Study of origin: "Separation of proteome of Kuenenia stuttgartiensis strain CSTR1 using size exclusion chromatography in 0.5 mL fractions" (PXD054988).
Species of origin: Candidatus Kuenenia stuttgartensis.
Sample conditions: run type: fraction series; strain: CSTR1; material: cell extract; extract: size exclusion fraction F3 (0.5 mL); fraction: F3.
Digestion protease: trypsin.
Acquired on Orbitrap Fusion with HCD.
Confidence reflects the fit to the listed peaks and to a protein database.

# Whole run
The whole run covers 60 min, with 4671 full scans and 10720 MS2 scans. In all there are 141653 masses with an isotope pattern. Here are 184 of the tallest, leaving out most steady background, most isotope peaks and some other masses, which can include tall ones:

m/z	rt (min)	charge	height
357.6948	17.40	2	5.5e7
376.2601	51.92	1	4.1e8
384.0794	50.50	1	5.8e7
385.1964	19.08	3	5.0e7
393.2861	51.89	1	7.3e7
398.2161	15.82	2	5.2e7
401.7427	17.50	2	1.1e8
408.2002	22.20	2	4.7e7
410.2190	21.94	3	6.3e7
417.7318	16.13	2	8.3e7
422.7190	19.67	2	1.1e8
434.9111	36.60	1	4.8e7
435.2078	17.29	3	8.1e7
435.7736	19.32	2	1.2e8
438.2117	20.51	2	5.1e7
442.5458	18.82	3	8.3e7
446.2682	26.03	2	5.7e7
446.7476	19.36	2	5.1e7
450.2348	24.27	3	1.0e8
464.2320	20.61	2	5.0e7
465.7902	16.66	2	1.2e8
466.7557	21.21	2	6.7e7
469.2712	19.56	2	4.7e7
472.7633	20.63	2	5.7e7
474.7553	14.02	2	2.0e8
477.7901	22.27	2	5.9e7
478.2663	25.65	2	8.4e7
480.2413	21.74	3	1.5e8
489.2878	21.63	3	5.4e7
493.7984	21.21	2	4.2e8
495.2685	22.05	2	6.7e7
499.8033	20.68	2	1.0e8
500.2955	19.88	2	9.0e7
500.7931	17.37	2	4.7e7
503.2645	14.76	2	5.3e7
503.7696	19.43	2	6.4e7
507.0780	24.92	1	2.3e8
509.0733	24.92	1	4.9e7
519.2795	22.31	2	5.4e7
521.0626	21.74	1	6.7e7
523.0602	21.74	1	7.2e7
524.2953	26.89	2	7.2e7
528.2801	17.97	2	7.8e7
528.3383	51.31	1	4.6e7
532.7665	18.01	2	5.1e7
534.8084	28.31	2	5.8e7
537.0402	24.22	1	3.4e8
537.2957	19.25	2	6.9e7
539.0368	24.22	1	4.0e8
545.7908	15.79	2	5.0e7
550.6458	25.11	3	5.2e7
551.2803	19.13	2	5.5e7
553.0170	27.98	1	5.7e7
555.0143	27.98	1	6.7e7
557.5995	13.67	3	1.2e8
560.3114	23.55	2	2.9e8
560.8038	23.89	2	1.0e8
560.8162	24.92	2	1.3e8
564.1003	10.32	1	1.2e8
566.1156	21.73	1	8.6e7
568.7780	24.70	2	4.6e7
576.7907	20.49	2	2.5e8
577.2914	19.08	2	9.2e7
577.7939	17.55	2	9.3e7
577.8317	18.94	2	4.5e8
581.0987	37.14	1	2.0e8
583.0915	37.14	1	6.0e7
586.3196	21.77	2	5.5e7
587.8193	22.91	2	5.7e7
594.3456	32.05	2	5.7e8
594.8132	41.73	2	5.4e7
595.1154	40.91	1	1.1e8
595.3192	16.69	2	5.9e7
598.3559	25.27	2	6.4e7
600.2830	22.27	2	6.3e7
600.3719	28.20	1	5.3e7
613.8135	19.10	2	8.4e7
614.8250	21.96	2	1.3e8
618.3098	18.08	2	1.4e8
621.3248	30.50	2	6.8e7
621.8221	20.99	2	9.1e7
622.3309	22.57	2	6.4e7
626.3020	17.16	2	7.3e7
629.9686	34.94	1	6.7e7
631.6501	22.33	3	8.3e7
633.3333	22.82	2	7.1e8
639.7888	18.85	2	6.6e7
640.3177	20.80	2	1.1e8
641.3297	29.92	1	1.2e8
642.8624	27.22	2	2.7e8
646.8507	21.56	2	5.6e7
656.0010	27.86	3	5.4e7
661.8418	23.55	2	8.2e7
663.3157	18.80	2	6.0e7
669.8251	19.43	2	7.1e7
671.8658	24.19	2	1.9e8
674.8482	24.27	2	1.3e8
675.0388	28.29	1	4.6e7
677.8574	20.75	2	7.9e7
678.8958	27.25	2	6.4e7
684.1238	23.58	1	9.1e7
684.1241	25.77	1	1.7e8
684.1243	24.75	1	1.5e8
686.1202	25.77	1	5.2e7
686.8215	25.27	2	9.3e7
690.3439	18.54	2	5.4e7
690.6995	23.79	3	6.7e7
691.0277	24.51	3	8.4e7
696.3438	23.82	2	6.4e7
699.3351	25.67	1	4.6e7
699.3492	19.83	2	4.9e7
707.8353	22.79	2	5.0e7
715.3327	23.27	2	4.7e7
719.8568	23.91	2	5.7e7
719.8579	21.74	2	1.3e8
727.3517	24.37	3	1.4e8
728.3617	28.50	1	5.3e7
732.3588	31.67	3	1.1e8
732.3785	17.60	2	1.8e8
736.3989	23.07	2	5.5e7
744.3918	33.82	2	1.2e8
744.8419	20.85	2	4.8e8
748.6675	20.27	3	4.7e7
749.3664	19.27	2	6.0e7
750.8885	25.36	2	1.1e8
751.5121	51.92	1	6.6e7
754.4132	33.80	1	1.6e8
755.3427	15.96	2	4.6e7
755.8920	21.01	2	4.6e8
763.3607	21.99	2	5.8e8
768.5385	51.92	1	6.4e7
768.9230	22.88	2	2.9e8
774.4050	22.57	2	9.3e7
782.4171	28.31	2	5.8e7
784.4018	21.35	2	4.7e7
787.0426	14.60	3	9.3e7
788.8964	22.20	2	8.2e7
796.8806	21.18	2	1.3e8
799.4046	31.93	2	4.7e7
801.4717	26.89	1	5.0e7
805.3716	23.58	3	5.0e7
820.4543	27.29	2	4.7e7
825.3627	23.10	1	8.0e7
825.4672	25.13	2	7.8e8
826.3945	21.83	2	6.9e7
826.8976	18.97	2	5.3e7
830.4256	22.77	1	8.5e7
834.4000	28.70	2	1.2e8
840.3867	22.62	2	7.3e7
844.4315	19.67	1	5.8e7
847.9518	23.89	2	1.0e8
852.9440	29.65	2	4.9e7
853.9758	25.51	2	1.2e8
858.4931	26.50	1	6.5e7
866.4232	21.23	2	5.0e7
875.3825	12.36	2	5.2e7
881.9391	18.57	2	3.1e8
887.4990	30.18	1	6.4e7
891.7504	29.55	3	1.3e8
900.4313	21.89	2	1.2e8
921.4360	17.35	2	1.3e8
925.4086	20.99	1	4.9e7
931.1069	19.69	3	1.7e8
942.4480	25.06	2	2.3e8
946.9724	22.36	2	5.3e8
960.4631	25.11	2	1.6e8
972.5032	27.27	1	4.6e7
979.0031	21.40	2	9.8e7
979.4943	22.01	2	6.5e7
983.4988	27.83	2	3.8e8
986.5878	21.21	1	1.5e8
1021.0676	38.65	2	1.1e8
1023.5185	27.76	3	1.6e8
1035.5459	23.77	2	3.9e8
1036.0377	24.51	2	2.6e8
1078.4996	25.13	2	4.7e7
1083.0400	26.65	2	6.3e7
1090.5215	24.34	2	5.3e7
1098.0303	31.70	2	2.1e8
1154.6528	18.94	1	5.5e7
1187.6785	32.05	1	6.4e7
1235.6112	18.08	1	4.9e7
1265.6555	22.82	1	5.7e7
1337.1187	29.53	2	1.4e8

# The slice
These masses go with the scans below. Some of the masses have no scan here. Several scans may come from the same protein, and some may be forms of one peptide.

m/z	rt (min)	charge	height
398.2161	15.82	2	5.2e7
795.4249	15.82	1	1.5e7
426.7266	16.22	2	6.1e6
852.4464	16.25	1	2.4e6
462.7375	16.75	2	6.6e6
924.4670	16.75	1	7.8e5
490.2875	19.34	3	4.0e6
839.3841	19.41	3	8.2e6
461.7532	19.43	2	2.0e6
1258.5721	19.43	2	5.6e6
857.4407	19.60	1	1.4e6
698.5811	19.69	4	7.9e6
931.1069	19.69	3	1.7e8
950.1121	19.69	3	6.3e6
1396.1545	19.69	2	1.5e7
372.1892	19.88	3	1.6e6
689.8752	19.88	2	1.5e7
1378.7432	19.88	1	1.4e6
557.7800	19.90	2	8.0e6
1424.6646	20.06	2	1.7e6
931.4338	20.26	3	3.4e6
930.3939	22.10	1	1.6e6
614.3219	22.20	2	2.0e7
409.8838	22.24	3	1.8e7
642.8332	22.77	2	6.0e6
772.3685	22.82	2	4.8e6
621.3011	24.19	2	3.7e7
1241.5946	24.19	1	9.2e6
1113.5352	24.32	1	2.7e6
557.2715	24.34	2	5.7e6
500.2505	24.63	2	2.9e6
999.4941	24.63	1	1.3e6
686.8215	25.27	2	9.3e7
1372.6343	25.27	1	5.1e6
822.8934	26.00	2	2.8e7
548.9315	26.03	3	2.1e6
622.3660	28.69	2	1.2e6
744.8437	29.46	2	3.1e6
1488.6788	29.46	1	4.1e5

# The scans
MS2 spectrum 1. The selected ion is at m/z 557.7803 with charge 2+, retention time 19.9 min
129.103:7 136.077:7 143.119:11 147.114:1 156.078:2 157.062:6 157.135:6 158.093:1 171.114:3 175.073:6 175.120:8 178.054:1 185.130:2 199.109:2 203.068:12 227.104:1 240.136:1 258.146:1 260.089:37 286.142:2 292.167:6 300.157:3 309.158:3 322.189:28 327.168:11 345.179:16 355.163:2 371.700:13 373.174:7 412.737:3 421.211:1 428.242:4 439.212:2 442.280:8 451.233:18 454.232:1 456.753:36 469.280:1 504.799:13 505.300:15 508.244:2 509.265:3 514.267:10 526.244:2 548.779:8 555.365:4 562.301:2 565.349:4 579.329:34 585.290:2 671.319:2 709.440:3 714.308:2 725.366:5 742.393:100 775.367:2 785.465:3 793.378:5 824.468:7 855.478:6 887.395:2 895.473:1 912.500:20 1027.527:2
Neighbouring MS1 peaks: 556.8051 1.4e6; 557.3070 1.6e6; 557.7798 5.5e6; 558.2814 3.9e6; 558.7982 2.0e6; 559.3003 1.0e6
What each peak is: 175.120 is y1; 322.189 is y2; 451.233 is y3; 579.329 is y4; 742.393 is y5; 371.700 is y5++; 855.478 is y6; 428.242 is y6++; 912.500 is y7; 456.753 is y7++; 1027.527 is y8; 514.267 is y8++; 203.068 is b2; 260.089 is b3; 373.174 is b4; 793.378 is b7; 158.093 is y1-NH3; 562.301 is y4-NH3; 725.366 is y5-NH3; 895.473 is y7-NH3; 355.163 is b4-H2O; 775.367 is b7-H2O; 175.073 is a2; 345.179 is a4; 548.779 is p-H2O++; 143.119 is internal GI-CO; 171.114 is internal GI; 240.136 is internal KE-H2O; 258.146 is internal KE; 286.142 is internal DGI; 292.167 is internal YK; 421.211 is internal YKE; 136.077 is imm Y
Peptide call: SDGIYKEFR
Assignment confidence: 0.99
Source protein: S-layer protein (KsCSTR_09970, A0A6G7GLF5, Kuenenia stuttgartiensis)

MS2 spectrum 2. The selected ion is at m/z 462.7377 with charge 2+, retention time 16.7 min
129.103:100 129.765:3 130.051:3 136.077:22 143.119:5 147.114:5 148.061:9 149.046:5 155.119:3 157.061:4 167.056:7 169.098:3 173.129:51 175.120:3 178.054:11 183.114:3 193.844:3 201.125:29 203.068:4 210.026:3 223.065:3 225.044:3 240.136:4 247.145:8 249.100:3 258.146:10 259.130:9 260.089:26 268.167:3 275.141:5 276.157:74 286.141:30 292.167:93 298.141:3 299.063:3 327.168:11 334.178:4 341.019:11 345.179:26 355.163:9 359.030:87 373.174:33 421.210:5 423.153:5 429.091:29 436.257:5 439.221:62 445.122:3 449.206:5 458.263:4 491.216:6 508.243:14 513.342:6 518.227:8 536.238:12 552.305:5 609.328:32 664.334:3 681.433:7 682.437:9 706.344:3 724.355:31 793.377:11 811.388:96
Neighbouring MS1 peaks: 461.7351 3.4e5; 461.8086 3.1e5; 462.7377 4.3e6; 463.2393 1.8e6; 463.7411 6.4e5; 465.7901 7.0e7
What each peak is: 148.061 is y1; 276.157 is y2; 439.221 is y3; 552.305 is y4; 609.328 is y5; 724.355 is y6; 811.388 is y7; 201.125 is b2; 373.174 is b4; 130.051 is y1-H2O; 258.146 is y2-H2O; 259.130 is y2-NH3; 421.210 is y3-H2O; 706.344 is y6-H2O; 793.377 is y7-H2O; 183.114 is b2-H2O; 298.141 is b3-H2O; 355.163 is b4-H2O; 173.129 is a2; 345.179 is a4; 203.068 is internal SD; 260.089 is internal SDG; 286.141 is internal DGI; 292.167 is internal YK; 334.178 is internal GIY; 449.206 is internal DGIY; 136.077 is imm Y
Peptide call: ISDGIYKE
Assignment confidence: 0.99
Source protein: S-layer protein (KsCSTR_09970, A0A6G7GLF5, Kuenenia stuttgartiensis)

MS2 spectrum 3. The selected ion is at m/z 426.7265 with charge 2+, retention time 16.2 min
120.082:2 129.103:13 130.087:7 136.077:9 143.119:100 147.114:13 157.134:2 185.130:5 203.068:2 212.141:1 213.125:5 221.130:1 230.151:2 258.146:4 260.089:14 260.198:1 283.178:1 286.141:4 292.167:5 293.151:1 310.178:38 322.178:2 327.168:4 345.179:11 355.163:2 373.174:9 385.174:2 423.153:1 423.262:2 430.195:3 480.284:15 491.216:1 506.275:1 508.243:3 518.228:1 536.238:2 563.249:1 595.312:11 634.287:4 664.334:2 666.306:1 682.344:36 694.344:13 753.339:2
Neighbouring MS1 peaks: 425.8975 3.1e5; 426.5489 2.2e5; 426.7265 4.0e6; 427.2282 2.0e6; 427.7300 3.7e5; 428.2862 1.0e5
What each peak is: 147.114 is y1; 310.178 is y2; 423.262 is y3; 480.284 is y4; 595.312 is y5; 682.344 is y6; 258.146 is b2; 373.174 is b3; 430.195 is b4; 129.103 is y1-H2O; 130.087 is y1-NH3; 292.167 is y2-H2O; 293.151 is y2-NH3; 664.334 is y6-H2O; 355.163 is b3-H2O; 143.119 is a1; 230.151 is a2; 345.179 is a3; 203.068 is internal SD; 260.089 is internal SDG; 286.141 is internal DGI; 136.077 is imm Y
Peptide call: (cam)-ISDGIYK
Assignment confidence: 0.90
Source protein: S-layer protein (KsCSTR_09970, A0A6G7GLF5, Kuenenia stuttgartiensis)

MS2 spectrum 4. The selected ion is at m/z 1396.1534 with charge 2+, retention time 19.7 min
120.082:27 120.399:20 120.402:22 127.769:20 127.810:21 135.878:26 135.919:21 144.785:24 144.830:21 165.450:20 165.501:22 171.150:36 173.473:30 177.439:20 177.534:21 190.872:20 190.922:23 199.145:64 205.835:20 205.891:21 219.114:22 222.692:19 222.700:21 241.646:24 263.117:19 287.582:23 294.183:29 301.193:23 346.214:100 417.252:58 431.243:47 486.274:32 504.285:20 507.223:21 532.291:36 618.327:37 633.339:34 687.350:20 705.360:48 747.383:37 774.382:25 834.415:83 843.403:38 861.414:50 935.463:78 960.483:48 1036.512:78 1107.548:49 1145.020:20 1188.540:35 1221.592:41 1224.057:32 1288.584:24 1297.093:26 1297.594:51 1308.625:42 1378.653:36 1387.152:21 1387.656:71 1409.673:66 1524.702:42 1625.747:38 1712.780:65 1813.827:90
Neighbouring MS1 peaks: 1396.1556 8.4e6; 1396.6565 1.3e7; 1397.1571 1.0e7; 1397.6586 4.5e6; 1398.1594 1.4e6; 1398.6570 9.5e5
What each peak is: 294.183 is y2; 431.243 is y3; 532.291 is y4; 633.339 is y5; 747.383 is y6; 834.415 is y7; 935.463 is y8; 1036.512 is y9; 1107.548 is y10; 1221.592 is y11; 1308.625 is y12; 1409.673 is y13; 1524.702 is y14; 1625.747 is y15; 1712.780 is y16; 1813.827 is y17; 1297.093 is y25++; 199.145 is b2; 346.214 is b3; 417.252 is b4; 504.285 is b5; 618.327 is b6; 705.360 is b7; 1288.584 is y25-NH3++; 486.274 is b5-H2O; 687.350 is b7-H2O; 774.382 is b8-H2O; 861.414 is b9-H2O; 960.483 is b10-H2O; 171.150 is a2; 1387.152 is p-H2O++; 1387.656 is p-NH3++; 219.114 is internal FA; 120.082 is imm F; 1297.594 is y25++ isotope
Peptide call: VVFASNSSSVTSTDTSNATTSNTTHFK
Assignment confidence: 0.99
Source protein: S-layer protein (KsCSTR_09970, A0A6G7GLF5, Kuenenia stuttgartiensis)

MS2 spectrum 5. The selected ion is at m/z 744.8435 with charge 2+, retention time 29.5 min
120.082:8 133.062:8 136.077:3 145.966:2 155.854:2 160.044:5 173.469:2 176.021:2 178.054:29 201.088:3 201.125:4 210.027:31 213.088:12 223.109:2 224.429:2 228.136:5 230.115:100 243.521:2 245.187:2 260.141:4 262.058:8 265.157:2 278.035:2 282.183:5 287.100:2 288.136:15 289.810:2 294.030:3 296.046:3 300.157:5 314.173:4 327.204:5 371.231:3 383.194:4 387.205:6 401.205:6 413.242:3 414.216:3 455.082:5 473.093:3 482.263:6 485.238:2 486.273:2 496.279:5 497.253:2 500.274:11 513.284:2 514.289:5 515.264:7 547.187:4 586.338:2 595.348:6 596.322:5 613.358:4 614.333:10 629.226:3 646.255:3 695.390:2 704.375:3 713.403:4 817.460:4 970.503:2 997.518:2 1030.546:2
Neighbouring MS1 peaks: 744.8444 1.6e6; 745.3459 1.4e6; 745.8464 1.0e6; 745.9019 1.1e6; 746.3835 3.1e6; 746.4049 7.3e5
What each peak is: 133.062 is y1; 230.115 is y2; 288.136 is b2; 387.205 is b3; 515.264 is b4; 614.333 is b5; 713.403 is b6; 213.088 is y2-NH3; 497.253 is b4-H2O; 596.322 is b5-H2O; 695.390 is b6-H2O; 260.141 is a2; 586.338 is a5; 228.136 is internal VQ; 287.100 is internal GND; 327.204 is internal VQV; 414.216 is internal WVQ; 513.284 is internal WVQV
Peptide call: TWVQVVGNDMEPN
Assignment confidence: 0.99
Source protein: S-layer protein (KsCSTR_09970, A0A6G7GLF5, Kuenenia stuttgartiensis)

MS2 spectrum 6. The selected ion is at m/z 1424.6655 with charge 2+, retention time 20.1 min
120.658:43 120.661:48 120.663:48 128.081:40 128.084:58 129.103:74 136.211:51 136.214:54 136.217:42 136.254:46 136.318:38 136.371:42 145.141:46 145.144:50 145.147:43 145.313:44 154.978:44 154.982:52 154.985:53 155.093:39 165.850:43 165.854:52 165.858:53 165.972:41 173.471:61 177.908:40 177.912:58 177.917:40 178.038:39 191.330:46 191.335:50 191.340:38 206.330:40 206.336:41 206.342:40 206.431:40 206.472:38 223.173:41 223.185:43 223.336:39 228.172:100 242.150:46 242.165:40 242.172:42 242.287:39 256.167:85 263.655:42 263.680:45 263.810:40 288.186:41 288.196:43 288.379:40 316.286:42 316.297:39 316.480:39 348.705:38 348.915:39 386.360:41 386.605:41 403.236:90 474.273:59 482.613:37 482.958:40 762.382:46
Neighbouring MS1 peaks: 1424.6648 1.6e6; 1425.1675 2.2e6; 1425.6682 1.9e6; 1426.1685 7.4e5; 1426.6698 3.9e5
What each peak is: none made
Peptide call: none found

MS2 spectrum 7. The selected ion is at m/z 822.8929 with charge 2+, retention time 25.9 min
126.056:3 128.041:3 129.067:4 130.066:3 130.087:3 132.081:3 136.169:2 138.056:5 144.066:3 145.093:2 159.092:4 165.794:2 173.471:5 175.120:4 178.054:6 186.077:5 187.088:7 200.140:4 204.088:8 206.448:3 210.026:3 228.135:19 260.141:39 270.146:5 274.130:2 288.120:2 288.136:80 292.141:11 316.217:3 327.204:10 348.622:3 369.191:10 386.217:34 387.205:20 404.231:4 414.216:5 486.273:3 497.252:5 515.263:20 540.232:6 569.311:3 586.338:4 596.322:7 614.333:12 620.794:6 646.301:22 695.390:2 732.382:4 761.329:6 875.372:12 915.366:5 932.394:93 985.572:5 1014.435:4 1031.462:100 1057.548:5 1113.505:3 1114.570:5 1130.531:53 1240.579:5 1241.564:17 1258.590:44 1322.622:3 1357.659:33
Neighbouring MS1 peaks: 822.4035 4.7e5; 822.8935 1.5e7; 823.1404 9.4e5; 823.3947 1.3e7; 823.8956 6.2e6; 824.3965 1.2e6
Compared with scan 5, the neutral mass is about 156.10 Da heavier. The peaks in common include that scan's b2, b3, b4 and b5. Moved by the same mass: scan 5's y2 to 386.217 (y3 here).
What each peak is: 175.120 is y1; 386.217 is y3; 646.301 is y5; 761.329 is y6; 875.372 is y7; 932.394 is y8; 1031.462 is y9; 1258.590 is y11; 1357.659 is y12; 288.136 is b2; 387.205 is b3; 515.263 is b4; 614.333 is b5; 1130.531 is b10; 915.366 is y8-NH3; 1014.435 is y9-NH3; 1240.579 is y11-H2O; 620.794 is y11-H2O++; 369.191 is b3-H2O; 497.252 is b4-H2O; 596.322 is b5-H2O; 695.390 is b6-H2O; 1113.505 is b10-NH3; 1241.564 is b11-H2O; 260.141 is a2; 586.338 is a5; 200.140 is internal VQ-CO; 228.135 is internal VQ; 327.204 is internal VQV; 414.216 is internal WVQ; 159.092 is imm W
Peptide call: TWVQVVGNDMEPNR
Assignment confidence: 0.99
Source protein: S-layer protein (KsCSTR_09970, A0A6G7GLF5, Kuenenia stuttgartiensis)

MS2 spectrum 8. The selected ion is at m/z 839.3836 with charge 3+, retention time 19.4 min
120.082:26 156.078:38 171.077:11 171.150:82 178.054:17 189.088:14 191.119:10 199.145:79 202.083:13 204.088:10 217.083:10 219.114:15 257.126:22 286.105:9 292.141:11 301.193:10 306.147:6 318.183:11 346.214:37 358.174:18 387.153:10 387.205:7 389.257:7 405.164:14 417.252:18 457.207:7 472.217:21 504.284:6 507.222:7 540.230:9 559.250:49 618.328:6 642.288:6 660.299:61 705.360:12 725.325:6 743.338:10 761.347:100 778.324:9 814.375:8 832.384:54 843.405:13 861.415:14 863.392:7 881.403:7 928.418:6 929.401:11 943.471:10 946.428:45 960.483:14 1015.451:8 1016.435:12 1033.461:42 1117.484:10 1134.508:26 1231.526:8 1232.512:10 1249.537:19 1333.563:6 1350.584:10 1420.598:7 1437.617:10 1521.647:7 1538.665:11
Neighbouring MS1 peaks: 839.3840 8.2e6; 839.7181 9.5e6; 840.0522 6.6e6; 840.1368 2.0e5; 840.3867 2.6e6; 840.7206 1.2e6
Compared with scan 4, this peptide measures about 275.16 Da lighter. Recurring here: that scan's b2, b3, b4, b5, b6 and b7. Shifted by that mass: scan 4's y3 to 156.078 (y1 here), y4 to 257.126 (y2 here), y5 to 358.174 (y3 here), y6 to 472.217 (y4 here), y7 to 559.250 (y5 here).
What each peak is: 156.078 is y1; 257.126 is y2; 358.174 is y3; 472.217 is y4; 559.250 is y5; 660.299 is y6; 761.347 is y7; 832.384 is y8; 946.428 is y9; 1033.461 is y10; 1134.508 is y11; 1249.537 is y12; 1350.584 is y13; 1437.617 is y14; 1538.665 is y15; 199.145 is b2; 346.214 is b3; 417.252 is b4; 504.284 is b5; 618.328 is b6; 705.360 is b7; 642.288 is y6-H2O; 743.338 is y7-H2O; 814.375 is y8-H2O; 928.418 is y9-H2O; 929.401 is y9-NH3; 1015.451 is y10-H2O; 1016.435 is y10-NH3; 1117.484 is y11-NH3; 1231.526 is y12-H2O; 1232.512 is y12-NH3; 1333.563 is y13-NH3; 1420.598 is y14-NH3; 1521.647 is y15-NH3; 861.415 is b9-H2O; 960.483 is b10-H2O; 171.150 is a2; 389.257 is a4; 171.077 is internal TS-H2O; 189.088 is internal TS; 191.119 is internal FA-CO; 202.083 is internal SN; 217.083 is internal TD; 219.114 is internal FA; 306.147 is internal FAS; 318.183 is internal VFA; 405.164 is internal TSTD; 120.082 is imm F
Peptide call: VVFASNSSSVTSTDTSNATTSNTTH
Assignment confidence: 0.99
Source protein: S-layer protein (KsCSTR_09970, A0A6G7GLF5, Kuenenia stuttgartiensis)

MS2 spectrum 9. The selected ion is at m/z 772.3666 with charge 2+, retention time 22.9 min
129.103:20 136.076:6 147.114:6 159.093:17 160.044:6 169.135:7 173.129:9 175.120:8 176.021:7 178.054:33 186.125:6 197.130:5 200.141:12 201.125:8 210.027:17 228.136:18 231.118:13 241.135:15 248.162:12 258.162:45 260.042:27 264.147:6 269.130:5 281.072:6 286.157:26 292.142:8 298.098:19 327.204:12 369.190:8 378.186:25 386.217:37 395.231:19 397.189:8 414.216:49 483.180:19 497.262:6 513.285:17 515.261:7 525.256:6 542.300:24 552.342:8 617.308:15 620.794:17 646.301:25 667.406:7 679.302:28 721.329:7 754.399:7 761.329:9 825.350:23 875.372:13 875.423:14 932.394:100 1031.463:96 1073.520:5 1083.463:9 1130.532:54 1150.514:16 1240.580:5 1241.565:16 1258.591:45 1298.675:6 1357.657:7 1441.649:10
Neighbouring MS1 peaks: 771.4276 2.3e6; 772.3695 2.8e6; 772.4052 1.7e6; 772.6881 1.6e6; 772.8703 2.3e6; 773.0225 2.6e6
Against scan 7, the neutral mass is about 101.05 Da lighter. The peaks in common include that scan's y3, y5, y6, y7, y8, y9, y11 and y12. Moved by the same mass: that scan's b3 to 286.157 (b2 here), b4 to 414.216 (b3 here), b5 to 513.285 (b4 here).
What each peak is: 175.120 is y1; 386.217 is y3; 515.261 is y4; 646.301 is y5; 761.329 is y6; 875.372 is y7; 932.394 is y8; 1031.463 is y9; 1130.532 is y10; 1258.591 is y11; 1357.657 is y12; 286.157 is b2; 414.216 is b3; 513.285 is b4; 369.190 is y3-NH3; 1240.580 is y11-H2O; 1241.565 is y11-NH3; 620.794 is y11-H2O++; 397.189 is b3-NH3; 258.162 is a2; 200.141 is internal VQ-CO; 228.136 is internal VQ; 327.204 is internal VQV; 159.093 is imm W
Peptide call: WVQVVGNDMEPNR
Assignment confidence: 0.99
Source protein: S-layer protein (KsCSTR_09970, A0A6G7GLF5, Kuenenia stuttgartiensis)

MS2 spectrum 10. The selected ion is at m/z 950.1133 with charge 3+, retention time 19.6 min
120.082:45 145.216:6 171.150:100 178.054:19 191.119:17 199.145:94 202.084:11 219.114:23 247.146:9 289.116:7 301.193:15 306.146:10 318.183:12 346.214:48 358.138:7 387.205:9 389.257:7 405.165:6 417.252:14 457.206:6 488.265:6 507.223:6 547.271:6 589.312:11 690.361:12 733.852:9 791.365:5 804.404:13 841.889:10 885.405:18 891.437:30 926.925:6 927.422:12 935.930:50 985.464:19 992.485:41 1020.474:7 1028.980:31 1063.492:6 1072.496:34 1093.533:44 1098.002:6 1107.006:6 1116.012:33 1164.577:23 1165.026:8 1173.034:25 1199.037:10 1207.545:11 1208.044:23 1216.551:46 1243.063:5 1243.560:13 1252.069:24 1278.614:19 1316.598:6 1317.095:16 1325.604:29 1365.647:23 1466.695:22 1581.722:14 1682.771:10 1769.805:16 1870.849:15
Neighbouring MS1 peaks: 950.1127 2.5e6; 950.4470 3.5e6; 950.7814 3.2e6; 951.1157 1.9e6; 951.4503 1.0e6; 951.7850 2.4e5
Compared with scan 4, this peptide measures about 57.03 Da heavier. Shared peaks include scan 4's b2, b3 and b4. Moved by the same mass: scan 4's y3 to 488.265, y4 to 589.312, y5 to 690.361, y6 to 804.404, y7 to 891.437.
What each peak is: 488.265 is y3; 589.312 is y4; 690.361 is y5; 804.404 is y6; 891.437 is y7; 992.485 is y8; 1093.533 is y9; 547.271 is y9++; 1164.577 is y10; 1278.614 is y11; 1365.647 is y12; 1466.695 is y13; 733.852 is y13++; 1581.722 is y14; 791.365 is y14++; 1682.771 is y15; 841.889 is y15++; 1769.805 is y16; 885.405 is y16++; 1870.849 is y17; 935.930 is y17++; 985.464 is y18++; 1028.980 is y19++; 1072.496 is y20++; 1116.012 is y21++; 1173.034 is y22++; 1216.551 is y23++; 1252.069 is y24++; 1325.604 is y25++; 199.145 is b2; 346.214 is b3; 417.252 is b4; 926.925 is y17-H2O++; 927.422 is y17-NH3++; 1020.474 is y19-NH3++; 1063.492 is y20-H2O++; 1107.006 is y21-H2O++; 1207.545 is y23-H2O++; 1208.044 is y23-NH3++; 1243.063 is y24-H2O++; 1243.560 is y24-NH3++; 1316.598 is y25-H2O++; 1317.095 is y25-NH3++; 171.150 is a2; 389.257 is a4; 191.119 is internal FA-CO; 202.084 is internal SN; 219.114 is internal FA; 247.146 is internal VF; 289.116 is internal SNS; 306.146 is internal FAS; 318.183 is internal VFA; 405.165 is internal TSTD; 120.082 is imm F
Peptide call: VVFASNSSSVTSTDTSNATTSNTTH(cam)FK
Assignment confidence: 0.75
Source protein: S-layer protein (KsCSTR_09970, A0A6G7GLF5, Kuenenia stuttgartiensis), if the peptide is right

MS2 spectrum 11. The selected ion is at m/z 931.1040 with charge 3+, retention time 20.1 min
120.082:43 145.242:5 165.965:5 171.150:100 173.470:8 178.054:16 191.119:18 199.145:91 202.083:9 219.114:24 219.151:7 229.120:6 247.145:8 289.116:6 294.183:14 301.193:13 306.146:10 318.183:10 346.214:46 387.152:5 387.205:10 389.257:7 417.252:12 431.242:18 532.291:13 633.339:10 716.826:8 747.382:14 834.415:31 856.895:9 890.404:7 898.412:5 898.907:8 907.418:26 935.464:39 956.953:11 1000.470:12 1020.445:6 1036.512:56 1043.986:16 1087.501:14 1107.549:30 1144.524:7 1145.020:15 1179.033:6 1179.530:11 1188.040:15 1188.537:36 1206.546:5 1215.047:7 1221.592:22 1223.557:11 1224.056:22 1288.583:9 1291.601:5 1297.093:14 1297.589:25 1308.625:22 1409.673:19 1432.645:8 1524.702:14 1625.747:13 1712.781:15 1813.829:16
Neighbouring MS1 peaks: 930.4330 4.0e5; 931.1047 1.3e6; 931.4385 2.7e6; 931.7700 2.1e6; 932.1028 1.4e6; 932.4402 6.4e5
The same neutral mass as scan 4, in a different charge state and at about the same time. Recurring here: scan 4's y11, y12, y13, y14, y15, y16, y17 and y25++.
What each peak is: 294.183 is y2; 431.242 is y3; 532.291 is y4; 633.339 is y5; 747.382 is y6; 834.415 is y7; 935.464 is y8; 1036.512 is y9; 1107.549 is y10; 1221.592 is y11; 1308.625 is y12; 1409.673 is y13; 1524.702 is y14; 1625.747 is y15; 1712.781 is y16; 856.895 is y16++; 1813.829 is y17; 907.418 is y17++; 956.953 is y18++; 1000.470 is y19++; 1043.986 is y20++; 1087.501 is y21++; 1144.524 is y22++; 1188.040 is y23++; 1223.557 is y24++; 1297.093 is y25++; 199.145 is b2; 346.214 is b3; 417.252 is b4; 1291.601 is y12-NH3; 898.412 is y17-H2O++; 898.907 is y17-NH3++; 1179.033 is y23-H2O++; 1179.530 is y23-NH3++; 1215.047 is y24-NH3++; 1288.583 is y25-NH3++; 171.150 is a2; 389.257 is a4; 191.119 is internal FA-CO; 202.083 is internal SN; 219.114 is internal FA; 219.151 is internal VF-CO; 247.145 is internal VF; 289.116 is internal SNS; 306.146 is internal FAS; 318.183 is internal VFA; 120.082 is imm F; 1145.020 is y22++ isotope; 1188.537 is y23++ isotope; 1224.056 is y24++ isotope; 1297.589 is y25++ isotope
Peptide call: VVFASNSSSVTSTDTSNATTSNTTHFK
Assignment confidence: 0.99
Source protein: S-layer protein (KsCSTR_09970, A0A6G7GLF5, Kuenenia stuttgartiensis)

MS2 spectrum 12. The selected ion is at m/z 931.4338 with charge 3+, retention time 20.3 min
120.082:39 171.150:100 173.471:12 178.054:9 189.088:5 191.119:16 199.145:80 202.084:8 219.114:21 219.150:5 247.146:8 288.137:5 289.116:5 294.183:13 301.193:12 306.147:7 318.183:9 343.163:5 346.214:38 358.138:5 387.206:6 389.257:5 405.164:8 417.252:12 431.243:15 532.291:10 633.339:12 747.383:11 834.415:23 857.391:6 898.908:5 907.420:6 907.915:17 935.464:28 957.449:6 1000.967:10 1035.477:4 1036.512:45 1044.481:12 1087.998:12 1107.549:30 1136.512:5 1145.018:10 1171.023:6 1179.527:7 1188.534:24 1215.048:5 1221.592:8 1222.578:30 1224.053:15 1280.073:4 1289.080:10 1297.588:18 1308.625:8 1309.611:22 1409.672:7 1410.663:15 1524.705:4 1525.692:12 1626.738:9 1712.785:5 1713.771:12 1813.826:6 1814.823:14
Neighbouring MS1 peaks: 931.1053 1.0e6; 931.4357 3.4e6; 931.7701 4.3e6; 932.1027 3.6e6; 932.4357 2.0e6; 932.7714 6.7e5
Compared with scan 4, the neutral mass is about 0.99 Da heavier. Recurring here: scan 4's y3, y4, y5, y6, y7, y8, y9 and y10. Moved by the same mass: that scan's y11 to 1222.578, y12 to 1309.611, y13 to 1410.663, y14 to 1525.692, y15 to 1626.738.
What each peak is: 294.183 is y2; 431.243 is y3; 532.291 is y4; 633.339 is y5; 747.383 is y6; 834.415 is y7; 935.464 is y8; 1036.512 is y9; 1107.549 is y10; 1222.578 is y11; 1309.611 is y12; 1410.663 is y13; 1525.692 is y14; 1626.738 is y15; 1713.771 is y16; 857.391 is y16++; 1814.823 is y17; 907.915 is y17++; 957.449 is y18++; 1000.967 is y19++; 1044.481 is y20++; 1087.998 is y21++; 1145.018 is y22++; 1188.534 is y23++; 1224.053 is y24++; 1297.588 is y25++; 199.145 is b2; 346.214 is b3; 417.252 is b4; 898.908 is y17-H2O++; 1035.477 is y20-H2O++; 1136.512 is y22-NH3++; 1179.527 is y23-H2O++; 1215.048 is y24-H2O++; 1289.080 is y25-NH3++; 171.150 is a2; 389.257 is a4; 189.088 is internal TS; 191.119 is internal FA-CO; 202.084 is internal SN; 219.114 is internal FA; 219.150 is internal VF-CO; 247.146 is internal VF; 288.137 is internal FAS-H2O; 289.116 is internal SNS; 306.147 is internal FAS; 318.183 is internal VFA; 405.164 is internal TSTD; 120.082 is imm F
Peptide call: VVFASNSSSVTSTDTSN(deam)ATTSNTTHFK
Assignment confidence: 0.95
Source protein: S-layer protein (KsCSTR_09970, A0A6G7GLF5, Kuenenia stuttgartiensis)

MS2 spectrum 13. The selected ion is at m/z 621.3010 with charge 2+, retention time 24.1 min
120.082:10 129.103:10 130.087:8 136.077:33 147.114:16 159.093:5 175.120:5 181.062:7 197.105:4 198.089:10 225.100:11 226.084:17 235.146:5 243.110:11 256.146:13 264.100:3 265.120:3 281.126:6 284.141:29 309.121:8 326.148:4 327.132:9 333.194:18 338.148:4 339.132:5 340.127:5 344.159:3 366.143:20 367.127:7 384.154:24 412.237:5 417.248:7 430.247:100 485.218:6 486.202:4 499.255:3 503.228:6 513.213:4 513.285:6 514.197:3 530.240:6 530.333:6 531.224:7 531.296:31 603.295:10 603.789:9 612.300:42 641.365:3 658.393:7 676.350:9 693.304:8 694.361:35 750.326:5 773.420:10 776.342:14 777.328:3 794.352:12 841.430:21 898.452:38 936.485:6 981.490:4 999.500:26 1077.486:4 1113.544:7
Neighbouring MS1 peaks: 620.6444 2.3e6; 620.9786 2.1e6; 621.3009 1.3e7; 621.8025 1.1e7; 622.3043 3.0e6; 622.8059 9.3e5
What each peak is: 147.114 is y1; 333.194 is y2; 430.247 is y3; 531.296 is y4; 694.361 is y5; 841.430 is y6; 898.452 is y7; 999.500 is y8; 1113.544 is y9; 243.110 is b2; 344.159 is b3; 129.103 is y1-H2O; 130.087 is y1-NH3; 412.237 is y3-H2O; 513.285 is y4-H2O; 676.350 is y5-H2O; 981.490 is y8-H2O; 225.100 is b2-H2O; 226.084 is b2-NH3; 326.148 is b3-H2O; 327.132 is b3-NH3; 384.154 is b4-NH3; 530.240 is b5-H2O; 531.224 is b5-NH3; 693.304 is b6-H2O; 794.352 is b7-H2O; 1077.486 is b9-H2O; 612.300 is p-H2O++; 256.146 is internal PW-CO; 265.120 is internal YT; 284.141 is internal PW; 120.082 is imm F; 136.077 is imm Y; 159.093 is imm W
Peptide call: QNTGFYTPWK
Assignment confidence: 0.99
Source protein: S-layer protein (KsCSTR_09970, A0A6G7GLF5, Kuenenia stuttgartiensis)

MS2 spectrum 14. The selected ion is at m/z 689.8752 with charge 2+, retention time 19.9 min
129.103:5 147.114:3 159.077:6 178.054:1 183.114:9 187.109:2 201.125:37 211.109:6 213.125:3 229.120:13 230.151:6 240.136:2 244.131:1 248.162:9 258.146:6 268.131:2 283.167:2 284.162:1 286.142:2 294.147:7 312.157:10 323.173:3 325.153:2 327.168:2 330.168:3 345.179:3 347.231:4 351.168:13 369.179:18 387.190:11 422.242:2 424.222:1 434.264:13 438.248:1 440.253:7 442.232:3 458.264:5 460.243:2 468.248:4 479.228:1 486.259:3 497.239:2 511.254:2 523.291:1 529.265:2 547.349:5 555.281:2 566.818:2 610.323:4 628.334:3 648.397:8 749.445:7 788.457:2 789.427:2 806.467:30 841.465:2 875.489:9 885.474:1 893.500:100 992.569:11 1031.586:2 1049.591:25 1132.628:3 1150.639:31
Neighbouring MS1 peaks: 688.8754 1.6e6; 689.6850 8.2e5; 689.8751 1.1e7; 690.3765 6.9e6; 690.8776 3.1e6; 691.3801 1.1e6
What each peak is: 147.114 is y1; 248.162 is y2; 347.231 is y3; 434.264 is y4; 547.349 is y5; 648.397 is y6; 749.445 is y7; 806.467 is y8; 893.500 is y9; 992.569 is y10; 1049.591 is y11; 1150.639 is y12; 229.120 is b2; 330.168 is b3; 387.190 is b4; 486.259 is b5; 129.103 is y1-H2O; 230.151 is y2-H2O; 788.457 is y8-H2O; 875.489 is y9-H2O; 438.248 is y9-H2O++; 1031.586 is y11-H2O; 1132.628 is y12-H2O; 566.818 is y12-H2O++; 211.109 is b2-H2O; 312.157 is b3-H2O; 369.179 is b4-H2O; 468.248 is b5-H2O; 555.281 is b6-H2O; 201.125 is a2; 458.264 is a5; 159.077 is internal TG; 187.109 is internal VS; 240.136 is internal VTG-H2O; 244.131 is internal GVS; 258.146 is internal VTG; 345.179 is internal TGVS
Peptide call: EVTGVSGTTLSVTK
Assignment confidence: 0.99
Source protein: S-layer protein (KsCSTR_09970, A0A6G7GLF5, Kuenenia stuttgartiensis)

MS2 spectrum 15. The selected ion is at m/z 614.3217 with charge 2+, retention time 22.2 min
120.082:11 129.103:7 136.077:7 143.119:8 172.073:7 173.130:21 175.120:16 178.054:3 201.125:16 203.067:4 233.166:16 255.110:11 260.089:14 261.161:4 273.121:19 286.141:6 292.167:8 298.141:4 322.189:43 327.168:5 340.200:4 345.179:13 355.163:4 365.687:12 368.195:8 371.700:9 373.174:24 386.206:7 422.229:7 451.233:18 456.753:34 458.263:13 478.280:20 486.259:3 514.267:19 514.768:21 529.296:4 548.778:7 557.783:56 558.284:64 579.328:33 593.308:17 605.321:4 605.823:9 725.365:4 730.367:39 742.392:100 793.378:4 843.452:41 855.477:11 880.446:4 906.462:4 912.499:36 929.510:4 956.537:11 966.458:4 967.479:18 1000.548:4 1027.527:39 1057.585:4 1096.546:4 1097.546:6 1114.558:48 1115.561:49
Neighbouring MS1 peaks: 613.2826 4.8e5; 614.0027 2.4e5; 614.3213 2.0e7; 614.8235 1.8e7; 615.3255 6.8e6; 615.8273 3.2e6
Compared with scan 1, this peptide measures about 113.08 Da heavier. Shared peaks include that scan's y4, y5, y5++, y6, y7, y7++, y8 and y8++. Moved by the same mass: scan 1's b3 to 373.174 (b4 here), b4 to 486.259 (b5 here), b7 to 906.462 (b8 here).
What each peak is: 175.120 is y1; 322.189 is y2; 451.233 is y3; 579.328 is y4; 742.392 is y5; 371.700 is y5++; 855.477 is y6; 912.499 is y7; 456.753 is y7++; 1027.527 is y8; 514.267 is y8++; 1114.558 is y9; 557.783 is y9++; 201.125 is b2; 373.174 is b4; 486.259 is b5; 906.462 is b8; 725.365 is y5-NH3; 1096.546 is y9-H2O; 548.778 is y9-H2O++; 298.141 is b3-H2O; 355.163 is b4-H2O; 173.130 is a2; 345.179 is a4; 458.263 is a5; 605.321 is p-H2O++; 203.067 is internal SD; 260.089 is internal SDG; 286.141 is internal DGI; 292.167 is internal YK; 120.082 is imm F; 136.077 is imm Y; 514.768 is y8++ isotope; 558.284 is y9++ isotope; 1115.561 is y9 isotope
Peptide call: ISDGIYKEFR
Assignment confidence: 0.99
Source protein: S-layer protein (KsCSTR_09970, A0A6G7GLF5, Kuenenia stuttgartiensis)
Apparently also in the isolation window: GNTIIHDFGVR (2+), giving 172.073 is b2; 273.121 is b3; 386.206 is b4; 478.280 is y4; 593.308 is y5; 730.367 is y6; 843.452 is y7; 956.537 is y8; 1057.585 is y9

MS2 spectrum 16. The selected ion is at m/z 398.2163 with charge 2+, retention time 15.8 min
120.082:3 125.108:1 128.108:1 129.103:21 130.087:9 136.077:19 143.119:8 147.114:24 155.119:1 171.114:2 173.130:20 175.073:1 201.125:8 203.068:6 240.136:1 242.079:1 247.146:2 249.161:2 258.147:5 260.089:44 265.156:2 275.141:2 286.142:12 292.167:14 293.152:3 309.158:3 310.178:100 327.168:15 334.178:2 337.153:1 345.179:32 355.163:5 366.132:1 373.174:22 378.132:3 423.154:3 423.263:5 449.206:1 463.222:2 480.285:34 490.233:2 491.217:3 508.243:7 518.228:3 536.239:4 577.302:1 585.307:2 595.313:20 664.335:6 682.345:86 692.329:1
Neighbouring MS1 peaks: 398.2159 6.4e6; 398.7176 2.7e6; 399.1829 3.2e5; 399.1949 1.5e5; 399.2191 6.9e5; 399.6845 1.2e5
Compared with scan 3, this peptide measures about 57.02 Da lighter. The peaks in common include that scan's y1, y2, y3, y4, y5 and y6. Shifted by that mass: scan 3's b2 to 201.125, b4 to 373.174.
What each peak is: 147.114 is y1; 310.178 is y2; 423.263 is y3; 480.285 is y4; 595.313 is y5; 682.345 is y6; 201.125 is b2; 373.174 is b4; 129.103 is y1-H2O; 130.087 is y1-NH3; 292.167 is y2-H2O; 293.152 is y2-NH3; 577.302 is y5-H2O; 664.335 is y6-H2O; 355.163 is b4-H2O; 173.130 is a2; 345.179 is a4; 143.119 is internal GI-CO; 171.114 is internal GI; 175.073 is internal SD-CO; 203.068 is internal SD; 242.079 is internal SDG-H2O; 260.089 is internal SDG; 286.142 is internal DGI; 334.178 is internal GIY; 449.206 is internal DGIY; 136.077 is imm Y
Peptide call: ISDGIYK
Assignment confidence: 0.99
Source protein: S-layer protein (KsCSTR_09970, A0A6G7GLF5, Kuenenia stuttgartiensis)

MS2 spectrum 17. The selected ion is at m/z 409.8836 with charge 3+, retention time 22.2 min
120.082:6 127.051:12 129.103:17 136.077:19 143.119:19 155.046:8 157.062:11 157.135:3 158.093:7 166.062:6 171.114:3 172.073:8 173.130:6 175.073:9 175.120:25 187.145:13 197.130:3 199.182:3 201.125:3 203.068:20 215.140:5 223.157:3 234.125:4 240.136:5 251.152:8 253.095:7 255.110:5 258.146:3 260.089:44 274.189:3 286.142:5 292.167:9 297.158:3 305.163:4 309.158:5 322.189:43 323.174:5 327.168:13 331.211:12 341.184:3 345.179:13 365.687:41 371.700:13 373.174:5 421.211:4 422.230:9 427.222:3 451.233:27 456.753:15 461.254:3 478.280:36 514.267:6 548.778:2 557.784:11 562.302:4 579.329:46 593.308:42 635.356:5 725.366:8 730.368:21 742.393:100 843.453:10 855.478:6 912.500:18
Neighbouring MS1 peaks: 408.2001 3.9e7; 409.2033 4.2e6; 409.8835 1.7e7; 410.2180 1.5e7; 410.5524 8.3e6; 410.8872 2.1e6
Same neutral mass as scan 15, in a different charge state and at about the same time. Recurring here: scan 15's y4, y5, y5++, y6, y7, y7++, y8++ and y9++.
What each peak is: 175.120 is y1; 322.189 is y2; 451.233 is y3; 579.329 is y4; 742.393 is y5; 371.700 is y5++; 855.478 is y6; 912.500 is y7; 456.753 is y7++; 514.267 is y8++; 557.784 is y9++; 201.125 is b2; 373.174 is b4; 158.093 is y1-NH3; 305.163 is y2-NH3; 562.302 is y4-NH3; 725.366 is y5-NH3; 548.778 is y9-H2O++; 173.130 is a2; 345.179 is a4; 143.119 is internal GI-CO; 171.114 is internal GI; 175.073 is internal SD-CO; 203.068 is internal SD; 240.136 is internal KE-H2O; 258.146 is internal KE; 260.089 is internal SDG; 286.142 is internal DGI; 292.167 is internal YK; 421.211 is internal YKE; 120.082 is imm F; 136.077 is imm Y
Peptide call: ISDGIYKEFR
Assignment confidence: 0.99
Source protein: S-layer protein (KsCSTR_09970, A0A6G7GLF5, Kuenenia stuttgartiensis)
Apparently also in the isolation window: GNTIIHDFGVR (3+), giving 172.073 is b2; 274.189 is y2; 331.211 is y3; 478.280 is y4; 593.308 is y5; 730.368 is y6; 843.453 is y7

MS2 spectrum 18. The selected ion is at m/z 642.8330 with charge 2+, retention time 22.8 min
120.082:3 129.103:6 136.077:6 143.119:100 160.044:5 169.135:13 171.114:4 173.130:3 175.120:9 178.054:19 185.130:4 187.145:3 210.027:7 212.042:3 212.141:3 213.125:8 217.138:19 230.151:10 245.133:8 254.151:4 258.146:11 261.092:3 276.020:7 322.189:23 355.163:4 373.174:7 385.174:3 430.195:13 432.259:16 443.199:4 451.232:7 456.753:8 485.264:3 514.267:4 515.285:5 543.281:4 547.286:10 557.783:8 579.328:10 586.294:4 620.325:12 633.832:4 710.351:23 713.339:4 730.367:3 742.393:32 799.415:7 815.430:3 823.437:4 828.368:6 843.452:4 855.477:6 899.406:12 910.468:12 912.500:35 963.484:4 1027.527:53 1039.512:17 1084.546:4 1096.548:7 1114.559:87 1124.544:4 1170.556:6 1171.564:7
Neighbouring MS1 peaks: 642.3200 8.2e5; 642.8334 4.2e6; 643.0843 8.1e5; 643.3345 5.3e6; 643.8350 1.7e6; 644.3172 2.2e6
Relative to scan 17, this peptide measures about 57.02 Da heavier. The peaks in common include scan 17's y3, y4, y5, y6, y7, y7++, y8++ and y9++. Shifted by that mass: scan 17's b2 to 258.146, b4 to 430.195.
What each peak is: 175.120 is y1; 322.189 is y2; 451.232 is y3; 579.328 is y4; 742.393 is y5; 855.477 is y6; 912.500 is y7; 456.753 is y7++; 1027.527 is y8; 514.267 is y8++; 1114.559 is y9; 557.783 is y9++; 171.114 is b1; 258.146 is b2; 373.174 is b3; 430.195 is b4; 543.281 is b5; 963.484 is b8; 1096.548 is y9-H2O; 355.163 is b3-H2O; 143.119 is a1; 230.151 is a2; 515.285 is a5; 633.832 is p-H2O++; 120.082 is imm F; 136.077 is imm Y
Peptide call: (cam)-ISDGIYKEFR
Assignment confidence: 0.70
Source protein: S-layer protein (KsCSTR_09970, A0A6G7GLF5, Kuenenia stuttgartiensis), if the peptide is right

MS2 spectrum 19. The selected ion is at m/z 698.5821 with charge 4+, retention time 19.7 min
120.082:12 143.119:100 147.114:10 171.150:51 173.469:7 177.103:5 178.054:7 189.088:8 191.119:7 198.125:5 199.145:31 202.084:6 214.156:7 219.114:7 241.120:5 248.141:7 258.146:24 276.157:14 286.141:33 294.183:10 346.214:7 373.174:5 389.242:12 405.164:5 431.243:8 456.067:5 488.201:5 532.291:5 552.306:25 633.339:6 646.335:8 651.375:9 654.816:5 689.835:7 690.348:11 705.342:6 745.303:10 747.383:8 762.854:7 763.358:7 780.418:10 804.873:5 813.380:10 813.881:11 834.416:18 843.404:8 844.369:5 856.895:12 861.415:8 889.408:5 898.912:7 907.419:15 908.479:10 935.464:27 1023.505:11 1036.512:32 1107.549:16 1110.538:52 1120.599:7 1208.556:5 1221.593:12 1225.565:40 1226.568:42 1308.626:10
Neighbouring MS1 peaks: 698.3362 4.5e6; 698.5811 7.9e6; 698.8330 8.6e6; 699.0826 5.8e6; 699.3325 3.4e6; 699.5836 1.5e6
The same neutral mass as scan 4, in a different charge state and at about the same time. The peaks in common include scan 4's y5, y6, y7, y8, y9, y10, y11 and y12.
What each peak is: 147.114 is y1; 294.183 is y2; 431.243 is y3; 532.291 is y4; 633.339 is y5; 747.383 is y6; 834.416 is y7; 935.464 is y8; 1036.512 is y9; 1107.549 is y10; 1221.593 is y11; 1308.626 is y12; 654.816 is y12++; 705.342 is y13++; 762.854 is y14++; 813.380 is y15++; 856.895 is y16++; 907.419 is y17++; 763.358 is y22+++; 199.145 is b2; 346.214 is b3; 804.873 is y15-NH3++; 898.912 is y17-NH3++; 861.415 is b9-H2O; 171.150 is a2; 405.164 is internal TSTD; 120.082 is imm F; 813.881 is y15++ isotope
Peptide call: VVFASNSSSVTSTDTSNATTSNTTHFK
Assignment confidence: 0.99
Source protein: S-layer protein (KsCSTR_09970, A0A6G7GLF5, Kuenenia stuttgartiensis)

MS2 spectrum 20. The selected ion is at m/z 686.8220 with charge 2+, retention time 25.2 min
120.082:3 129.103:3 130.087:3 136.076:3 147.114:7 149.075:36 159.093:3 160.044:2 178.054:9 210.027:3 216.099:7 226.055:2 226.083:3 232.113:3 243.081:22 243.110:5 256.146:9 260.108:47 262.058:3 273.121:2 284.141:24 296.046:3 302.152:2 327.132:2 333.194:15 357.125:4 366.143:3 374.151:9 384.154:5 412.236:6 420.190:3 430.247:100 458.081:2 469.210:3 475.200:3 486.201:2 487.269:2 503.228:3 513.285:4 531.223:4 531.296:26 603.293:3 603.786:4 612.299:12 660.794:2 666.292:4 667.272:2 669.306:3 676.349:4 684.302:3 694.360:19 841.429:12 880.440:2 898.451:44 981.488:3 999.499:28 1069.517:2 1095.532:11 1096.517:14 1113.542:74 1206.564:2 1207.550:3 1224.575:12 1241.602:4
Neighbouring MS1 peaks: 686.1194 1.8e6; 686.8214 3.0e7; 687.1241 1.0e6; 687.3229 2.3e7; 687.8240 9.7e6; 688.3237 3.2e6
Relative to scan 13, the neutral mass is about 131.04 Da heavier. Recurring here: that scan's y2, y3, y4, y5, y6, y7, y8 and y9. Shifted by that mass: scan 13's b2 to 374.151 (b3 here), b3 to 475.200 (b4 here).
What each peak is: 147.114 is y1; 333.194 is y2; 430.247 is y3; 531.296 is y4; 694.360 is y5; 841.429 is y6; 898.451 is y7; 999.499 is y8; 1113.542 is y9; 1241.602 is y10; 260.108 is b2; 374.151 is b3; 475.200 is b4; 129.103 is y1-H2O; 130.087 is y1-NH3; 412.236 is y3-H2O; 513.285 is y4-H2O; 676.349 is y5-H2O; 880.440 is y7-H2O; 981.488 is y8-H2O; 1095.532 is y9-H2O; 1096.517 is y9-NH3; 1224.575 is y10-NH3; 612.299 is y10-H2O++; 243.081 is b2-NH3; 357.125 is b3-NH3; 232.113 is a2; 216.099 is internal NT; 243.110 is internal QN; 256.146 is internal PW-CO; 273.121 is internal NTG; 284.141 is internal PW; 420.190 is internal NTGF; 469.210 is internal TGFY; 120.082 is imm F; 136.076 is imm Y; 159.093 is imm W
Peptide call: MQNTGFYTPWK
Assignment confidence: 0.99
Source protein: S-layer protein (KsCSTR_09970, A0A6G7GLF5, Kuenenia stuttgartiensis)

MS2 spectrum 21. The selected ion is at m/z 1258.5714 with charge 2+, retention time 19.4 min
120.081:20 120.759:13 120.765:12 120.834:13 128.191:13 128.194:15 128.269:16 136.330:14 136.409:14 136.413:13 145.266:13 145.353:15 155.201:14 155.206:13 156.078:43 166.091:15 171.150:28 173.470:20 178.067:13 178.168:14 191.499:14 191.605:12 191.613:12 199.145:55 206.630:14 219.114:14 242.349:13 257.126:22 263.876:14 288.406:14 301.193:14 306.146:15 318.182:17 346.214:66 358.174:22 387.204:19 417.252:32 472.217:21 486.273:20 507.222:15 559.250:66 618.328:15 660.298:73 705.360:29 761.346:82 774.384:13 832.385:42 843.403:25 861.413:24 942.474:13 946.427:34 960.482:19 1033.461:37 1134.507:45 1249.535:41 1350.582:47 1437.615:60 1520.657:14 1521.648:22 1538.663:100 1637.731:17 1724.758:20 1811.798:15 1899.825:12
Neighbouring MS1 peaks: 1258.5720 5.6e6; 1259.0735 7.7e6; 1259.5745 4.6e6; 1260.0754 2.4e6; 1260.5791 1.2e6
Same neutral mass as scan 8, at another charge and at about the same time. The peaks in common include that scan's y8, y9, y10, y11, y12, y13, y14 and y15.
What each peak is: 156.078 is y1; 257.126 is y2; 358.174 is y3; 472.217 is y4; 559.250 is y5; 660.298 is y6; 761.346 is y7; 832.385 is y8; 946.427 is y9; 1033.461 is y10; 1134.507 is y11; 1249.535 is y12; 1350.582 is y13; 1437.615 is y14; 1538.663 is y15; 1637.731 is y16; 1724.758 is y17; 1811.798 is y18; 199.145 is b2; 346.214 is b3; 417.252 is b4; 618.328 is b6; 705.360 is b7; 1520.657 is y15-H2O; 1521.648 is y15-NH3; 486.273 is b5-H2O; 774.384 is b8-H2O; 861.413 is b9-H2O; 960.482 is b10-H2O; 171.150 is a2; 219.114 is internal FA; 306.146 is internal FAS; 318.182 is internal VFA; 120.081 is imm F
Peptide call: VVFASNSSSVTSTDTSNATTSNTTH
Assignment confidence: 0.99
Source protein: S-layer protein (KsCSTR_09970, A0A6G7GLF5, Kuenenia stuttgartiensis)

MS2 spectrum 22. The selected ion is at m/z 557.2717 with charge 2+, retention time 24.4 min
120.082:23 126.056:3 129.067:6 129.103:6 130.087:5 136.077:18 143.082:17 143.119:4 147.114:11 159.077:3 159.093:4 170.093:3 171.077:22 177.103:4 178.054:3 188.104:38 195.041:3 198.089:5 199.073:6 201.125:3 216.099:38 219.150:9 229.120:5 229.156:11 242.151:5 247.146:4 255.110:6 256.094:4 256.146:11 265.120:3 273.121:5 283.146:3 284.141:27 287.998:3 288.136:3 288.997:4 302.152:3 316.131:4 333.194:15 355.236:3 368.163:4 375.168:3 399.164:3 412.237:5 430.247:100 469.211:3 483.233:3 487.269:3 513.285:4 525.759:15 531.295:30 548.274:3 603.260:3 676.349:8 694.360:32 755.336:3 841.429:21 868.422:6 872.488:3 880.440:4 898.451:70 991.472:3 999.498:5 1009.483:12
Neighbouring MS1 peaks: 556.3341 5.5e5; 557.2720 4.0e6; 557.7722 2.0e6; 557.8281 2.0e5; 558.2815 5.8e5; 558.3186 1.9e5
Relative to scan 13, the neutral mass is about 128.06 Da lighter. Shared peaks include that scan's y1, y2, y3, y4, y5, y6, y7 and y8. Shifted by that mass: scan 13's b3 to 216.099 (b2 here).
What each peak is: 147.114 is y1; 333.194 is y2; 430.247 is y3; 531.295 is y4; 694.360 is y5; 841.429 is y6; 898.451 is y7; 999.498 is y8; 216.099 is b2; 273.121 is b3; 129.103 is y1-H2O; 130.087 is y1-NH3; 412.237 is y3-H2O; 513.285 is y4-H2O; 676.349 is y5-H2O; 880.440 is y7-H2O; 198.089 is b2-H2O; 199.073 is b2-NH3; 255.110 is b3-H2O; 256.094 is b3-NH3; 188.104 is a2; 548.274 is p-H2O++; 159.077 is internal TG; 256.146 is internal PW-CO; 265.120 is internal YT; 284.141 is internal PW; 368.163 is internal GFY; 469.211 is internal TGFY; 120.082 is imm F; 136.077 is imm Y; 159.093 is imm W
Peptide call: NTGFYTPWK
Assignment confidence: 0.99
Source protein: S-layer protein (KsCSTR_09970, A0A6G7GLF5, Kuenenia stuttgartiensis)

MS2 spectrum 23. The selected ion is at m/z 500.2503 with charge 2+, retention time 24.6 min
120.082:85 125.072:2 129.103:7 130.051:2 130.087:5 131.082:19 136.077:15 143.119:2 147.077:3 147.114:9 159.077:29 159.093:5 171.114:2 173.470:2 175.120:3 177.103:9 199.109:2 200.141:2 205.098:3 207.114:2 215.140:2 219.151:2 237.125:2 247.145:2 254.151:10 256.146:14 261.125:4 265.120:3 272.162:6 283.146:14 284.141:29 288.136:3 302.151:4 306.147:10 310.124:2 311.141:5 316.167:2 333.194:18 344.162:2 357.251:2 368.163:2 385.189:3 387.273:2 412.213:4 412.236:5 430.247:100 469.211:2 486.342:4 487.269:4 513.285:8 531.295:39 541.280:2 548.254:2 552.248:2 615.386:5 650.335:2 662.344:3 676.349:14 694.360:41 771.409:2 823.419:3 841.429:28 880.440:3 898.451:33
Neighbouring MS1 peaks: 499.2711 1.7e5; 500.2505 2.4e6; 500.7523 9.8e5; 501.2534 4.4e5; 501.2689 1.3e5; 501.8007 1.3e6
Against scan 22, this peptide measures about 114.04 Da lighter. Recurring here: that scan's y1, y2, y3, y4, y5, y6 and y7. Shifted by that mass: scan 22's b3 to 159.077 (b2 here).
What each peak is: 147.114 is y1; 333.194 is y2; 430.247 is y3; 531.295 is y4; 694.360 is y5; 841.429 is y6; 898.451 is y7; 159.077 is b2; 306.147 is b3; 469.211 is b4; 129.103 is y1-H2O; 130.087 is y1-NH3; 316.167 is y2-NH3; 412.236 is y3-H2O; 513.285 is y4-H2O; 676.349 is y5-H2O; 823.419 is y6-H2O; 412.213 is y6-H2O++; 880.440 is y7-H2O; 288.136 is b3-H2O; 552.248 is b5-H2O; 131.082 is a2; 171.114 is internal TP-CO; 177.103 is internal GF-CO; 199.109 is internal TP; 205.098 is internal GF; 237.125 is internal YT-CO; 256.146 is internal PW-CO; 265.120 is internal YT; 283.146 is internal FY-CO; 284.141 is internal PW; 311.141 is internal FY; 368.163 is internal GFY; 385.189 is internal TPW; 548.254 is internal YTPW; 120.082 is imm F; 136.077 is imm Y; 159.093 is imm W
Peptide call: TGFYTPWK
Assignment confidence: 0.99
Source protein: S-layer protein (KsCSTR_09970, A0A6G7GLF5, Kuenenia stuttgartiensis)

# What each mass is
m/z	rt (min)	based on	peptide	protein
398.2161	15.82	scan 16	ISDGIYK	S-layer protein (A0A6G7GLF5)
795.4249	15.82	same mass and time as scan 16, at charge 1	ISDGIYK	S-layer protein (A0A6G7GLF5)
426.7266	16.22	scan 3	(cam)-ISDGIYK	S-layer protein (A0A6G7GLF5)
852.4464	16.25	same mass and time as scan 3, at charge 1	(cam)-ISDGIYK	S-layer protein (A0A6G7GLF5)
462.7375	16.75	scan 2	ISDGIYKE	S-layer protein (A0A6G7GLF5)
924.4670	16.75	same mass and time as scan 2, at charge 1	ISDGIYKE	S-layer protein (A0A6G7GLF5)
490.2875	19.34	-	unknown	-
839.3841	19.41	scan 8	VVFASNSSSVTSTDTSNATTSNTTH	S-layer protein (A0A6G7GLF5)
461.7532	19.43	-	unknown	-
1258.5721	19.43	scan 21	VVFASNSSSVTSTDTSNATTSNTTH	S-layer protein (A0A6G7GLF5)
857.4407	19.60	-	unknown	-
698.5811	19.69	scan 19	VVFASNSSSVTSTDTSNATTSNTTHFK	S-layer protein (A0A6G7GLF5)
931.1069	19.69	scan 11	VVFASNSSSVTSTDTSNATTSNTTHFK	S-layer protein (A0A6G7GLF5)
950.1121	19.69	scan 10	VVFASNSSSVTSTDTSNATTSNTTH(cam)FK (uncertain)	S-layer protein (A0A6G7GLF5), if the peptide is right
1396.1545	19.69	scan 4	VVFASNSSSVTSTDTSNATTSNTTHFK	S-layer protein (A0A6G7GLF5)
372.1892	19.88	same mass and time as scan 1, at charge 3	SDGIYKEFR	S-layer protein (A0A6G7GLF5)
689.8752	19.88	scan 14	EVTGVSGTTLSVTK	S-layer protein (A0A6G7GLF5)
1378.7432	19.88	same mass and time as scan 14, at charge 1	EVTGVSGTTLSVTK	S-layer protein (A0A6G7GLF5)
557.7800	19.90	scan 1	SDGIYKEFR	S-layer protein (A0A6G7GLF5)
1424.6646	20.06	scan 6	unknown	-
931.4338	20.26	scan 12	VVFASNSSSVTSTDTSN(deam)ATTSNTTHFK	S-layer protein (A0A6G7GLF5)
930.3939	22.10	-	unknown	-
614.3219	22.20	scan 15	ISDGIYKEFR	S-layer protein (A0A6G7GLF5)
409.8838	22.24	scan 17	ISDGIYKEFR	S-layer protein (A0A6G7GLF5)
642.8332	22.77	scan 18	(cam)-ISDGIYKEFR (uncertain)	S-layer protein (A0A6G7GLF5), if the peptide is right
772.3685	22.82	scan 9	WVQVVGNDMEPNR	S-layer protein (A0A6G7GLF5)
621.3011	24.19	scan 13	QNTGFYTPWK	S-layer protein (A0A6G7GLF5)
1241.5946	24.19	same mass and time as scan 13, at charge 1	QNTGFYTPWK	S-layer protein (A0A6G7GLF5)
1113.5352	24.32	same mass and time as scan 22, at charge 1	NTGFYTPWK	S-layer protein (A0A6G7GLF5)
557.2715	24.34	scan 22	NTGFYTPWK	S-layer protein (A0A6G7GLF5)
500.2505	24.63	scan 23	TGFYTPWK	S-layer protein (A0A6G7GLF5)
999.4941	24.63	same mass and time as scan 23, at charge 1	TGFYTPWK	S-layer protein (A0A6G7GLF5)
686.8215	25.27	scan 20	MQNTGFYTPWK	S-layer protein (A0A6G7GLF5)
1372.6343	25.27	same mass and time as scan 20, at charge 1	MQNTGFYTPWK	S-layer protein (A0A6G7GLF5)
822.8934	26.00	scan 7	TWVQVVGNDMEPNR	S-layer protein (A0A6G7GLF5)
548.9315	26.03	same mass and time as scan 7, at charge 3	TWVQVVGNDMEPNR	S-layer protein (A0A6G7GLF5)
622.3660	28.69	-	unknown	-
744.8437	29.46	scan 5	TWVQVVGNDMEPN	S-layer protein (A0A6G7GLF5)
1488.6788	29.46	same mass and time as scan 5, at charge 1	TWVQVVGNDMEPN	S-layer protein (A0A6G7GLF5)

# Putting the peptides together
- Scans 1, 2, 3, 4, 5, 7, 8, 9, 11, 12, 13, 14, 15, 16, 17, 19, 20, 21, 22 and 23: 14 peptides of S-layer protein (KsCSTR_09970, A0A6G7GLF5, Kuenenia stuttgartiensis). These scans cover residues 751-799 and 932-958 of its 1563 residues. Scans 10 and 18 may belong here too.